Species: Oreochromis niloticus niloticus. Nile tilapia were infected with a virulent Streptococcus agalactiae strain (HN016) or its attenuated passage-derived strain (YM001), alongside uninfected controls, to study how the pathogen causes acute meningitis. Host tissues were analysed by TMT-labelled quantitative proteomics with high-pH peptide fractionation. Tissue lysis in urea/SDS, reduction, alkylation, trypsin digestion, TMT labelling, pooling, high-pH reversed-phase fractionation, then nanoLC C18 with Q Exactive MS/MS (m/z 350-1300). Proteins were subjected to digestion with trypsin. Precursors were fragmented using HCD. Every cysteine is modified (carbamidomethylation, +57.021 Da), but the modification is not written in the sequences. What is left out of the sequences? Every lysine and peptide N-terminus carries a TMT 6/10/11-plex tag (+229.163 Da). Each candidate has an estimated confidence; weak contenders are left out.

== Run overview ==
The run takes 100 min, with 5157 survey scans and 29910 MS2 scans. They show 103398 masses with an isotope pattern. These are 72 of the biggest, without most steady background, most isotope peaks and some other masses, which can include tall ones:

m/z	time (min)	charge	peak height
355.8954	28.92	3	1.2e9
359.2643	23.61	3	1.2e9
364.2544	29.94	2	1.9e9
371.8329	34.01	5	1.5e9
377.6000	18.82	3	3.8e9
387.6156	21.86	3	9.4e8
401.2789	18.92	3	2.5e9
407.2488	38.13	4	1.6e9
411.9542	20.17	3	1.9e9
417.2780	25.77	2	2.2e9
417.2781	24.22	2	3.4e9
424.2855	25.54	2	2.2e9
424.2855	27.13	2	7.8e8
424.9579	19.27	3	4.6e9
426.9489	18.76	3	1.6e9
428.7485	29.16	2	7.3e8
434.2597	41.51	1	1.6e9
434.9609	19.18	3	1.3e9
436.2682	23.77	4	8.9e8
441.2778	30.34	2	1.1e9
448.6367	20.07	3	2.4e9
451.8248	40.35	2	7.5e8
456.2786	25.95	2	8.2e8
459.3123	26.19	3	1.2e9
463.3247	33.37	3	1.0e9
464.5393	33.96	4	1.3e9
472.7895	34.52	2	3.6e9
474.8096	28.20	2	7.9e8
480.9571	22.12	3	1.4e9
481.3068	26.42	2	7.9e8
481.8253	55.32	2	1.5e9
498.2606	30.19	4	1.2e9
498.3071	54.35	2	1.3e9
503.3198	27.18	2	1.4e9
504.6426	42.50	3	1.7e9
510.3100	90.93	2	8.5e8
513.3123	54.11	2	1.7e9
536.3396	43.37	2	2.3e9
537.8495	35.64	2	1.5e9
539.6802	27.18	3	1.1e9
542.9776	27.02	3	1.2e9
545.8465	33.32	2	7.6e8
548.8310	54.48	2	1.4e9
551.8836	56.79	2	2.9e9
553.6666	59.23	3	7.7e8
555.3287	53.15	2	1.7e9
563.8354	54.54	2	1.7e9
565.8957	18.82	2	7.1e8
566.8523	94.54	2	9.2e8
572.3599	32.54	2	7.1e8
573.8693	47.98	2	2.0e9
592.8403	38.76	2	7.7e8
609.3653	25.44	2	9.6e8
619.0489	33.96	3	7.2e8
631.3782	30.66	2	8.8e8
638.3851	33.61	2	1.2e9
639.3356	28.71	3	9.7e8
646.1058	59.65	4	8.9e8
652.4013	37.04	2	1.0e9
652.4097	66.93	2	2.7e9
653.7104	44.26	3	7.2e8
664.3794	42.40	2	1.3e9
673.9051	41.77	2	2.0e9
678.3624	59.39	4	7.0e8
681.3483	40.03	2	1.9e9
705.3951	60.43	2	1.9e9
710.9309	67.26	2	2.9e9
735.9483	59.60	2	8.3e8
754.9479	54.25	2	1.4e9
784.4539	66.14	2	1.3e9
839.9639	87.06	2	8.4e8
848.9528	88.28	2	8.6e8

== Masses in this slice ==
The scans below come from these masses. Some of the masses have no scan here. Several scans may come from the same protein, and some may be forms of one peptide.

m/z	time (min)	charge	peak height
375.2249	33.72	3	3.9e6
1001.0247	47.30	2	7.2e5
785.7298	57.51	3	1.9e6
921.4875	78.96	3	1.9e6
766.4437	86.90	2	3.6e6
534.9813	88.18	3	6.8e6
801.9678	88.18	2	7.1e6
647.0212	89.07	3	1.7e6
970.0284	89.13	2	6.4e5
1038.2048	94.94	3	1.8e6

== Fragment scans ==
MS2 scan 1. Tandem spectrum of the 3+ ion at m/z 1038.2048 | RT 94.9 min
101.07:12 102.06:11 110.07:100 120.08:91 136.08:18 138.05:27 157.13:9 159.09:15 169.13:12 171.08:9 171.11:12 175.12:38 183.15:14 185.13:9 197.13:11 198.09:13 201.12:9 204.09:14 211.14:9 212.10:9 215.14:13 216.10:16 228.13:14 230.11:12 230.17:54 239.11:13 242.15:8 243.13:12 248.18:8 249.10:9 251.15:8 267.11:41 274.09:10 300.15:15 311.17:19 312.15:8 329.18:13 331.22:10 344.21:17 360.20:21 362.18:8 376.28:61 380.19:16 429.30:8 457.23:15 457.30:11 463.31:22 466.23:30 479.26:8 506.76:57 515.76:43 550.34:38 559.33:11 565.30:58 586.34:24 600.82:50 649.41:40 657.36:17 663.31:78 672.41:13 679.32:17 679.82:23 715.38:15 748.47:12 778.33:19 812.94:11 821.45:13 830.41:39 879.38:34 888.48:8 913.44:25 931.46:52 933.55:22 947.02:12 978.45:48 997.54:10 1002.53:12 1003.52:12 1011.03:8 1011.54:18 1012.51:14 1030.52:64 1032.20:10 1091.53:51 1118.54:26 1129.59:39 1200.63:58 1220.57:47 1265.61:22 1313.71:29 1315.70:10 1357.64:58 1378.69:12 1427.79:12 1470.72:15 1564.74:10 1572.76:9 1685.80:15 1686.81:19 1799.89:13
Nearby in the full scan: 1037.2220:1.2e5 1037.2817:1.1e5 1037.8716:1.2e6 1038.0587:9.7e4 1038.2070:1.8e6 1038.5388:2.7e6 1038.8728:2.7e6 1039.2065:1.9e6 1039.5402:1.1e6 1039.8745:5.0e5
Best match: NLEEDTVVAILNTIHEIVTDSSENAR isolated at M+1, very high
From: ARVCF delta catenin family member b (ARVCF, A0A669E5B1)
Identified fragments:
m/z 102.06: immonium E
m/z 110.07: immonium H
m/z 157.13: int. AI-CO
m/z 171.11: int. VA
m/z 175.12: y1
m/z 185.13: int. AI
m/z 197.13: int. TI-H2O
m/z 198.09: int. NT-H2O
m/z 201.12: int. TV
m/z 215.14: int. TI
m/z 216.10: int. NT
m/z 228.13: int. LN
m/z 230.17: tag ion
m/z 239.11: int. HE-CO
m/z 243.13: int. LE
m/z 249.10: int. HE-H2O
m/z 251.15: int. IH
m/z 267.11: int. HE
m/z 311.17: int. LNT-H2O
m/z 329.18: int. LNT
m/z 344.21: b1
m/z 360.20: y3
m/z 362.18: int. IHE-H2O
m/z 380.19: int. IHE
m/z 429.30: a2
m/z 457.30: b2
m/z 479.26: int. HEIV
m/z 586.34: b3
m/z 663.31: y6
m/z 679.32: y12++
m/z 679.82: y12++ isotope
m/z 715.38: b4
m/z 778.33: y7
m/z 830.41: b5
m/z 879.38: y8
m/z 913.44: b6-H2O
m/z 931.46: b6
m/z 978.45: y9
m/z 1002.53: b16-NH3++
m/z 1011.03: b16++
m/z 1011.54: b16++ isotope
m/z 1012.51: b7-H2O
m/z 1030.52: b7
m/z 1032.20: prec-NH3+++
m/z 1091.53: y10
m/z 1129.59: b8
m/z 1200.63: b9
m/z 1220.57: y11
m/z 1313.71: b10
m/z 1357.64: y12
m/z 1470.72: y13
m/z 1685.80: y15
m/z 1686.81: y15 isotope

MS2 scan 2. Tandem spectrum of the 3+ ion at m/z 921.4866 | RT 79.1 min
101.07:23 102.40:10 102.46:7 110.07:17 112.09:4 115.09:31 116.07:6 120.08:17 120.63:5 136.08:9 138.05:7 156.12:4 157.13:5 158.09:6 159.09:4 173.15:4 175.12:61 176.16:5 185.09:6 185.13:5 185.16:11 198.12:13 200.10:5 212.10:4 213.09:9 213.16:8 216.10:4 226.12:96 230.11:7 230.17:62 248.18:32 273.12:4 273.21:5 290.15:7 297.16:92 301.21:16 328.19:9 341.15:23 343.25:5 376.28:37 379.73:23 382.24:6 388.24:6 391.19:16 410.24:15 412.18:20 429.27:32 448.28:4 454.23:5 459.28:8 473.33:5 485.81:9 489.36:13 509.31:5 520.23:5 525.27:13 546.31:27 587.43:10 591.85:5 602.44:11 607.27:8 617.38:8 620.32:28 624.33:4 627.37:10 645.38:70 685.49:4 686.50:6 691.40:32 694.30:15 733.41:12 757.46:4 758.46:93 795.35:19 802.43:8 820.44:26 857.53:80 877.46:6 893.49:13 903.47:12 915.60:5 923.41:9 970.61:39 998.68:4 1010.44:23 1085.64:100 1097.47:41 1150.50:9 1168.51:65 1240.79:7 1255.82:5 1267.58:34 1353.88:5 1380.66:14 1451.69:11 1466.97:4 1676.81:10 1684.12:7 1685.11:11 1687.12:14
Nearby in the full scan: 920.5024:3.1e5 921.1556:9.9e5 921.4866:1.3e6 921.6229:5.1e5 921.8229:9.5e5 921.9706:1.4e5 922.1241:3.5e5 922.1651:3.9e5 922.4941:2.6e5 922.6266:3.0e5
Best match: ASASVLVIDPQALVASSQTSSETDR isolated at M+1, very high
From: Uridylate-specific endoribonuclease (ENDOU, I3KSE6)
Identified fragments:
m/z 101.07: immonium Q
m/z 112.09: immonium R-NH3
m/z 157.13: int. AL-CO
m/z 158.09: y1-NH3
m/z 175.12: y1
m/z 185.09: int. DP-CO
m/z 185.13: int. AL
m/z 185.16: int. VL-CO
m/z 198.12: int. PQ-CO
m/z 200.10: int. QA
m/z 212.10: int. QT-H2O
m/z 213.09: int. DP
m/z 213.16: int. VL
m/z 216.10: int. SQ
m/z 226.12: int. PQ
m/z 230.11: int. QT
m/z 230.17: tag ion
m/z 273.12: y2-NH3
m/z 273.21: a1
m/z 290.15: y2
m/z 297.16: int. PQA
m/z 301.21: b1
m/z 328.19: int. VID
m/z 341.15: int. DPQ
m/z 388.24: b2
m/z 391.19: y3
m/z 410.24: int. PQAL
m/z 412.18: int. DPQA
m/z 454.23: int. IDPQ
m/z 459.28: b3
m/z 509.31: int. PQALV
m/z 520.23: y4
m/z 546.31: b4
m/z 607.27: y5
m/z 617.38: a5
m/z 627.37: b5-H2O
m/z 645.38: b5
m/z 694.30: y6
m/z 758.46: b6
m/z 795.35: y7
m/z 857.53: b7
m/z 923.41: y8
m/z 970.61: b8
m/z 1010.44: y9
m/z 1085.64: b9
m/z 1097.47: y10
m/z 1150.50: y11-H2O
m/z 1168.51: y11
m/z 1267.58: y12
m/z 1380.66: y13
m/z 1451.69: y14
m/z 1676.81: y16

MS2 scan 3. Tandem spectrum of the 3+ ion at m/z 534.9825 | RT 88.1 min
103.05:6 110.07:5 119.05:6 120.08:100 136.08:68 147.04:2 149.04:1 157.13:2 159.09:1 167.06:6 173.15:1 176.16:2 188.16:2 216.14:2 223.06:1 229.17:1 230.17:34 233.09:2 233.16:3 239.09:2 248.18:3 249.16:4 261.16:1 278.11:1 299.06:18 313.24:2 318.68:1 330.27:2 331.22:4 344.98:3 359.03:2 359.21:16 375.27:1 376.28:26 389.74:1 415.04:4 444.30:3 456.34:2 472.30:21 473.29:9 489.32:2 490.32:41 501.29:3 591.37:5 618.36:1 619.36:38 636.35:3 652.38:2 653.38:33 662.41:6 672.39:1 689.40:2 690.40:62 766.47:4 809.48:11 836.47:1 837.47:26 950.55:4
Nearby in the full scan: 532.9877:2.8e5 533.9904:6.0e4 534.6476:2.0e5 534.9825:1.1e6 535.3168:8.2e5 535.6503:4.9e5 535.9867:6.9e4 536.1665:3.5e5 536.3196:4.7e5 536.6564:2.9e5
Best match: ELFAFLYNK, very high
From: Uridylate-specific endoribonuclease (ENDOU, I3KSE6)
Identified fragments:
m/z 120.08: immonium F
m/z 136.08: immonium Y
m/z 230.17: tag ion
m/z 233.16: int. LF-CO
m/z 261.16: int. LF
m/z 278.11: int. YN
m/z 318.68: y3-NH3++
m/z 331.22: a1
m/z 359.21: b1
m/z 376.28: y1
m/z 444.30: a2
m/z 472.30: b2
m/z 473.29: y2-NH3
m/z 490.32: y2
m/z 591.37: a3
m/z 619.36: b3
m/z 636.35: y3-NH3
m/z 653.38: y3
m/z 662.41: a4
m/z 672.39: b4-H2O
m/z 690.40: b4
m/z 766.47: y4
m/z 809.48: a5
m/z 837.47: b5
m/z 950.55: b6

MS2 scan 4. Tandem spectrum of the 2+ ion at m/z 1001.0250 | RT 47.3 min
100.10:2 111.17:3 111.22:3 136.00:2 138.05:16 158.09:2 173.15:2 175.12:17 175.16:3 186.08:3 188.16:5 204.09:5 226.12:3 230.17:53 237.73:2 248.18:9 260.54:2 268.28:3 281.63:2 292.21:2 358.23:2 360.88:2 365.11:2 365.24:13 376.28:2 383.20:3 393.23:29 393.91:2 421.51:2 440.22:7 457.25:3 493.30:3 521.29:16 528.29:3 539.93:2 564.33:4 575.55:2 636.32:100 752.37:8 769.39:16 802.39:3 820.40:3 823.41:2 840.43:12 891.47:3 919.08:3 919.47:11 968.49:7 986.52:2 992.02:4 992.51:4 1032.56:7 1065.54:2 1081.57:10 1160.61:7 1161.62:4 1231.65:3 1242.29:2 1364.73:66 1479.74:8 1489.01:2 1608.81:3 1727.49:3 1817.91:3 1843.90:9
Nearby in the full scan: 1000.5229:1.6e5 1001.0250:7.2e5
Best match: YQDPSVLQAPGSAGPQR isolated at M+1, very high
From: ARVCF delta catenin family member b (ARVCF, A0A669E5B1)
Identified fragments:
m/z 158.09: y1-NH3
m/z 175.12: y1
m/z 226.12: int. PQ
m/z 230.17: tag ion
m/z 365.24: a1
m/z 383.20: y3-NH3
m/z 393.23: b1
m/z 440.22: y4-NH3
m/z 457.25: y4
m/z 493.30: a2
m/z 521.29: b2
m/z 528.29: y5
m/z 636.32: b3
m/z 752.37: y8-NH3
m/z 769.39: y8
m/z 802.39: b5-H2O
m/z 820.40: b5
m/z 823.41: y9-NH3
m/z 840.43: y9
m/z 891.47: a6
m/z 919.47: b6
m/z 968.49: y10
m/z 992.02: prec-NH3++
m/z 1032.56: b7
m/z 1081.57: y11
m/z 1160.61: b8
m/z 1231.65: b9
m/z 1364.73: y14
m/z 1479.74: y15

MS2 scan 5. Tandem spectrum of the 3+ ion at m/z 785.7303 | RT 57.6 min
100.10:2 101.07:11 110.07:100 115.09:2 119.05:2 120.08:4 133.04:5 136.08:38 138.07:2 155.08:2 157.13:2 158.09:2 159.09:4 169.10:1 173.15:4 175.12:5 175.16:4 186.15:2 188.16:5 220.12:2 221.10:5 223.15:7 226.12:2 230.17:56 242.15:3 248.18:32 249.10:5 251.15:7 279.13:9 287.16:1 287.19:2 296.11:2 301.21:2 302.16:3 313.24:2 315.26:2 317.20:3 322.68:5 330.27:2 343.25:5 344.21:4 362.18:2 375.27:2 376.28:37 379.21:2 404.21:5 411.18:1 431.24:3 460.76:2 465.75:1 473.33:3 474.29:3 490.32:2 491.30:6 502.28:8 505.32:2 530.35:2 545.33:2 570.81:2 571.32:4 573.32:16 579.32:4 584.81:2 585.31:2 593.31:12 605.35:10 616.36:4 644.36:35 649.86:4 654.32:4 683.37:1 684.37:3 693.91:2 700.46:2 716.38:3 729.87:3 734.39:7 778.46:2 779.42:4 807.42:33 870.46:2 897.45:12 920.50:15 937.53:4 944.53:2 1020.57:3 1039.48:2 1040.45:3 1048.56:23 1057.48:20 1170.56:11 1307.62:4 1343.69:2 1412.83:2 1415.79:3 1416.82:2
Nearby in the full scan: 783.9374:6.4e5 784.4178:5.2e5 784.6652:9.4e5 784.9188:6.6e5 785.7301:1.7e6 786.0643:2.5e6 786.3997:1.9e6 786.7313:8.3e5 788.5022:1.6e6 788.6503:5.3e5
Best match: SNAAAYLQHLCYENDK, very high
From: ARVCF delta catenin family member b (ARVCF, A0A669E5B1)
Identified fragments:
m/z 101.07: immonium Q
m/z 110.07: immonium H
m/z 133.04: immonium C(cam)
m/z 136.08: immonium Y
m/z 223.15: int. HL-CO
m/z 230.17: tag ion
m/z 242.15: int. LQ
m/z 251.15: int. HL
m/z 317.20: b1
m/z 376.28: y1
m/z 379.21: int. LQH
m/z 411.18: int. HLC
m/z 431.24: b2
m/z 474.29: a3
m/z 491.30: y2
m/z 502.28: b3
m/z 545.33: a4
m/z 573.32: b4
m/z 584.81: b9-NH3++
m/z 585.31: b9-NH3++ isotope
m/z 593.31: b9++
m/z 605.35: y3
m/z 616.36: a5
m/z 644.36: b5
m/z 649.86: b10++
m/z 654.32: y8++
m/z 716.38: y4-H2O
m/z 729.87: b11++
m/z 734.39: y4
m/z 779.42: a6
m/z 807.42: b6
m/z 897.45: y5
m/z 920.50: b7
m/z 1020.57: a8
m/z 1039.48: y6-H2O
m/z 1040.45: y6-NH3
m/z 1048.56: b8
m/z 1057.48: y6
m/z 1170.56: y7
m/z 1307.62: y8

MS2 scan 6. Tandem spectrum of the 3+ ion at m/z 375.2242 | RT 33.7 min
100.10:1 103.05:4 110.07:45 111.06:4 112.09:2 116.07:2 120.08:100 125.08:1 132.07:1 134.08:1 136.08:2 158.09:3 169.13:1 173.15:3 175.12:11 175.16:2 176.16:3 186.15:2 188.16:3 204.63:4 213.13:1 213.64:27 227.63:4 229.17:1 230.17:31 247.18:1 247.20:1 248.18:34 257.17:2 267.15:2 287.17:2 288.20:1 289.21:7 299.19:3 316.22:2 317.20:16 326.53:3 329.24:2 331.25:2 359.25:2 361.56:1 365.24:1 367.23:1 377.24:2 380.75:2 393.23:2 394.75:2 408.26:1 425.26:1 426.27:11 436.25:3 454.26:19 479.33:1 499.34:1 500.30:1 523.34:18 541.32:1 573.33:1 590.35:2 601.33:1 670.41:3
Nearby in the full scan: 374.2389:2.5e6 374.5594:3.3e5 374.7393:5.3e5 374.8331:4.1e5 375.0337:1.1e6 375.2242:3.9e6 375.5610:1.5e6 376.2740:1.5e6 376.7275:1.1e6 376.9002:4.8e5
Best match: no reliable match

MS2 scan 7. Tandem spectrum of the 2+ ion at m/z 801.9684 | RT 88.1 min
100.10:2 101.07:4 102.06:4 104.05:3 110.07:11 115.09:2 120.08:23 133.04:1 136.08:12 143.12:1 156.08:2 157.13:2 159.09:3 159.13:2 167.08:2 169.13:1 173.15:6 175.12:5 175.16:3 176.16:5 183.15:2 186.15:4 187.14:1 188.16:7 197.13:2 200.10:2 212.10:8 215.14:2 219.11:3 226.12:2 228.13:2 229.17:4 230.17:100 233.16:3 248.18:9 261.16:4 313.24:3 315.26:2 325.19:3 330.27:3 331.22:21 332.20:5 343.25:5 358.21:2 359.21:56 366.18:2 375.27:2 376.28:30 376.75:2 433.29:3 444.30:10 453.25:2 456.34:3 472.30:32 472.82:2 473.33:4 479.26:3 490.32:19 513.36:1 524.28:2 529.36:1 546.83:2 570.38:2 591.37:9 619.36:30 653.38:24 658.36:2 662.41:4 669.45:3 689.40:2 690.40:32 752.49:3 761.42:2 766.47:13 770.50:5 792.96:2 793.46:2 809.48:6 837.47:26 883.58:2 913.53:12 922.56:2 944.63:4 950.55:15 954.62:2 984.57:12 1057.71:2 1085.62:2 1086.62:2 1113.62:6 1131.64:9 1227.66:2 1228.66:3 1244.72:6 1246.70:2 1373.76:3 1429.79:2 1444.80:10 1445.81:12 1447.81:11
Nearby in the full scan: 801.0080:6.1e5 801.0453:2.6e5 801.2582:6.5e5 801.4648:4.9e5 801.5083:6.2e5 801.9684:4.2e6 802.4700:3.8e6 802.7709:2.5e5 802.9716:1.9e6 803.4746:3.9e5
The same neutral mass as scan 3, in a different charge state and at about the same time. The peaks in common include that scan's b3, b4, b5, b6, y1, y2, y3 and y4.
Best match: ELFAFLYNK, very high
From: Uridylate-specific endoribonuclease (ENDOU, I3KSE6)
Identified fragments:
m/z 102.06: immonium E
m/z 120.08: immonium F
m/z 136.08: immonium Y
m/z 219.11: int. FA
m/z 230.17: tag ion
m/z 233.16: int. LF-CO
m/z 261.16: int. LF
m/z 331.22: a1
m/z 332.20: int. LFA
m/z 359.21: b1
m/z 366.18: int. FAF
m/z 376.28: y1
m/z 444.30: a2
m/z 472.30: b2
m/z 479.26: int. LFAF
m/z 490.32: y2
m/z 591.37: a3
m/z 619.36: b3
m/z 653.38: y3
m/z 662.41: a4
m/z 690.40: b4
m/z 766.47: y4
m/z 792.96: prec-H2O++
m/z 793.46: prec-NH3++
m/z 809.48: a5
m/z 837.47: b5
m/z 913.53: y5
m/z 922.56: a6
m/z 950.55: b6
m/z 984.57: y6
m/z 1085.62: a7
m/z 1086.62: a7 isotope
m/z 1113.62: b7
m/z 1131.64: y7
m/z 1227.66: b8
m/z 1228.66: b8 isotope
m/z 1244.72: y8

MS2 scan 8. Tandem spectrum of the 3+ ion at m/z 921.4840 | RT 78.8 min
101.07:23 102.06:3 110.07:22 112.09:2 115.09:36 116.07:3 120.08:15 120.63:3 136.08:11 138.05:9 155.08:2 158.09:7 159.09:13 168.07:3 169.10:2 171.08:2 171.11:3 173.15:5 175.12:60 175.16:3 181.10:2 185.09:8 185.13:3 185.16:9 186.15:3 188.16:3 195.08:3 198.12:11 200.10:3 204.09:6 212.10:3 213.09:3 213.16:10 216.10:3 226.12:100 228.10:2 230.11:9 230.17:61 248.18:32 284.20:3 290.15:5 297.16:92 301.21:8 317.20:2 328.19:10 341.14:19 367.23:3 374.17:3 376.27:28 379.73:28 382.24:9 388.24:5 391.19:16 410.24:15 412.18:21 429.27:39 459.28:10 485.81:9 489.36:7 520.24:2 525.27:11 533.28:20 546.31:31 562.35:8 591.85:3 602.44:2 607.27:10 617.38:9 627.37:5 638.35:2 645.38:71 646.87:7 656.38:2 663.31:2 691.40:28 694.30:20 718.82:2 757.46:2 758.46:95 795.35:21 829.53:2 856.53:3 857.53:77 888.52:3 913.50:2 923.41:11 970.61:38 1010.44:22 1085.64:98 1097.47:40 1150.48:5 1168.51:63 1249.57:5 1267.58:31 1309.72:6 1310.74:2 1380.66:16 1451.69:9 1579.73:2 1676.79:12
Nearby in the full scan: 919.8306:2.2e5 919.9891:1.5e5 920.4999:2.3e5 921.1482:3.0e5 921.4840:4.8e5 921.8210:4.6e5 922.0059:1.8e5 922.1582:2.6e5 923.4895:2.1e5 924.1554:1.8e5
Best match: ASASVLVIDPQALVASSQTSSETDR isolated at M+1, very high
From: Uridylate-specific endoribonuclease (ENDOU, I3KSE6)
Identified fragments:
m/z 101.07: immonium Q
m/z 102.06: immonium E
m/z 112.09: immonium R-NH3
m/z 158.09: y1-NH3
m/z 171.11: int. VA
m/z 175.12: y1
m/z 185.09: int. DP-CO
m/z 185.13: int. AL
m/z 185.16: int. VL-CO
m/z 198.12: int. PQ-CO
m/z 200.10: int. QA
m/z 212.10: int. QT-H2O
m/z 213.09: int. DP
m/z 213.16: int. VL
m/z 216.10: int. SQ
m/z 226.12: int. PQ
m/z 230.11: int. QT
m/z 230.17: tag ion
m/z 284.20: int. ALV
m/z 290.15: y2
m/z 297.16: int. PQA
m/z 301.21: b1
m/z 328.19: int. VID
m/z 341.14: int. DPQ
m/z 374.17: y3-NH3
m/z 388.24: b2
m/z 391.19: y3
m/z 410.24: int. PQAL
m/z 412.18: int. DPQA
m/z 459.28: b3
m/z 520.24: y4
m/z 546.31: b4
m/z 607.27: y5
m/z 617.38: a5
m/z 627.37: b5-H2O
m/z 645.38: b5
m/z 694.30: y6
m/z 758.46: b6
m/z 795.35: y7
m/z 829.53: a7
m/z 857.53: b7
m/z 923.41: y8
m/z 970.61: b8
m/z 1010.44: y9
m/z 1085.64: b9
m/z 1097.47: y10
m/z 1168.51: y11
m/z 1249.57: y12-H2O
m/z 1267.58: y12
m/z 1310.74: b11
m/z 1380.66: y13
m/z 1451.69: y14
m/z 1676.79: y16

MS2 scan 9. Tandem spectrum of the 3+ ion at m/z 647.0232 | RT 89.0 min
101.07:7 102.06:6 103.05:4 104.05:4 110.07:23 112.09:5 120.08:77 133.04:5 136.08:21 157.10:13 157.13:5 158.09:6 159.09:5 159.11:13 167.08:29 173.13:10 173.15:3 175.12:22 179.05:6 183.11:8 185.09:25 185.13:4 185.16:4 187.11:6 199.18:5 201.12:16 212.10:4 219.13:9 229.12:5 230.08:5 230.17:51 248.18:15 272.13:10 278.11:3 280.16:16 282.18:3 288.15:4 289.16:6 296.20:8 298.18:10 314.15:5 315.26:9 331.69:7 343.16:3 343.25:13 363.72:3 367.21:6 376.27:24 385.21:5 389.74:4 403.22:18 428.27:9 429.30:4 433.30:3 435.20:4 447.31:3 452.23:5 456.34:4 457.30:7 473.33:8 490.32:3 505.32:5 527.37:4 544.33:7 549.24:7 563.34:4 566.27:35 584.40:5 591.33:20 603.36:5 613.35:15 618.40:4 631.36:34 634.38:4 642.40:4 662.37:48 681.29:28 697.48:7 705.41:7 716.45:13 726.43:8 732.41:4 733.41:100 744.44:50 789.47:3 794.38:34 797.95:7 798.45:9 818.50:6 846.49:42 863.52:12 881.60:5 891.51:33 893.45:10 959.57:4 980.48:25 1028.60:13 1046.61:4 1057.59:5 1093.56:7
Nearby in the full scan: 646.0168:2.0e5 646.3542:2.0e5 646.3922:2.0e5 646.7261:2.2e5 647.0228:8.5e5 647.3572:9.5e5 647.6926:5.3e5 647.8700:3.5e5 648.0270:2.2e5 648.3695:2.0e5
Best match: PTYAALLSVLDNYNR, very high
From: Uridylate-specific endoribonuclease (ENDOU, I3KSE6)
Identified fragments:
m/z 112.09: immonium R-NH3
m/z 136.08: immonium Y
m/z 158.09: y1-NH3
m/z 175.12: y1
m/z 230.17: tag ion
m/z 272.13: y2-NH3
m/z 289.16: y2
m/z 343.16: int. LDN
m/z 428.27: b2
m/z 435.20: y3-NH3
m/z 452.23: y3
m/z 549.24: y4-NH3
m/z 563.34: a3
m/z 566.27: y4
m/z 591.33: b3
m/z 634.38: a4
m/z 662.37: b4
m/z 681.29: y5
m/z 705.41: a5
m/z 733.41: b5
m/z 794.38: y6
m/z 818.50: a6
m/z 846.49: b6
m/z 893.45: y7
m/z 959.57: b7
m/z 980.48: y8
m/z 1028.60: b8-H2O
m/z 1046.61: b8
m/z 1093.56: y9

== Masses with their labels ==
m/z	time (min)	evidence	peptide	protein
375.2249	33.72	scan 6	unknown	-
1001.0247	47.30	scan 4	YQDPSVLQAPGSAGPQR isolated at M+1	ARVCF
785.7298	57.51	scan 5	SNAAAYLQHLCYENDK	ARVCF
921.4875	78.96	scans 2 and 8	ASASVLVIDPQALVASSQTSSETDR isolated at M+1	ENDOU
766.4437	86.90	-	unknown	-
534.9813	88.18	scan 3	ELFAFLYNK	ENDOU
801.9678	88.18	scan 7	ELFAFLYNK	ENDOU
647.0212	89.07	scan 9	PTYAALLSVLDNYNR	ENDOU
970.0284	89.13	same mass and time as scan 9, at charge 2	PTYAALLSVLDNYNR	ENDOU
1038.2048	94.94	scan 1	NLEEDTVVAILNTIHEIVTDSSENAR isolated at M+1	ARVCF

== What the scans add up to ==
- Scans 1, 4 and 5: 3 peptides of ARVCF delta catenin family member b (ARVCF, A0A669E5B1). These scans cover residues 417-432, 633-649 and 809-834 of its 1000 residues.
- Scans 2, 3, 7, 8 and 9: 3 peptides of Uridylate-specific endoribonuclease (ENDOU, I3KSE6). These scans cover residues 130-154, 172-186 and 218-226 of its 385 residues.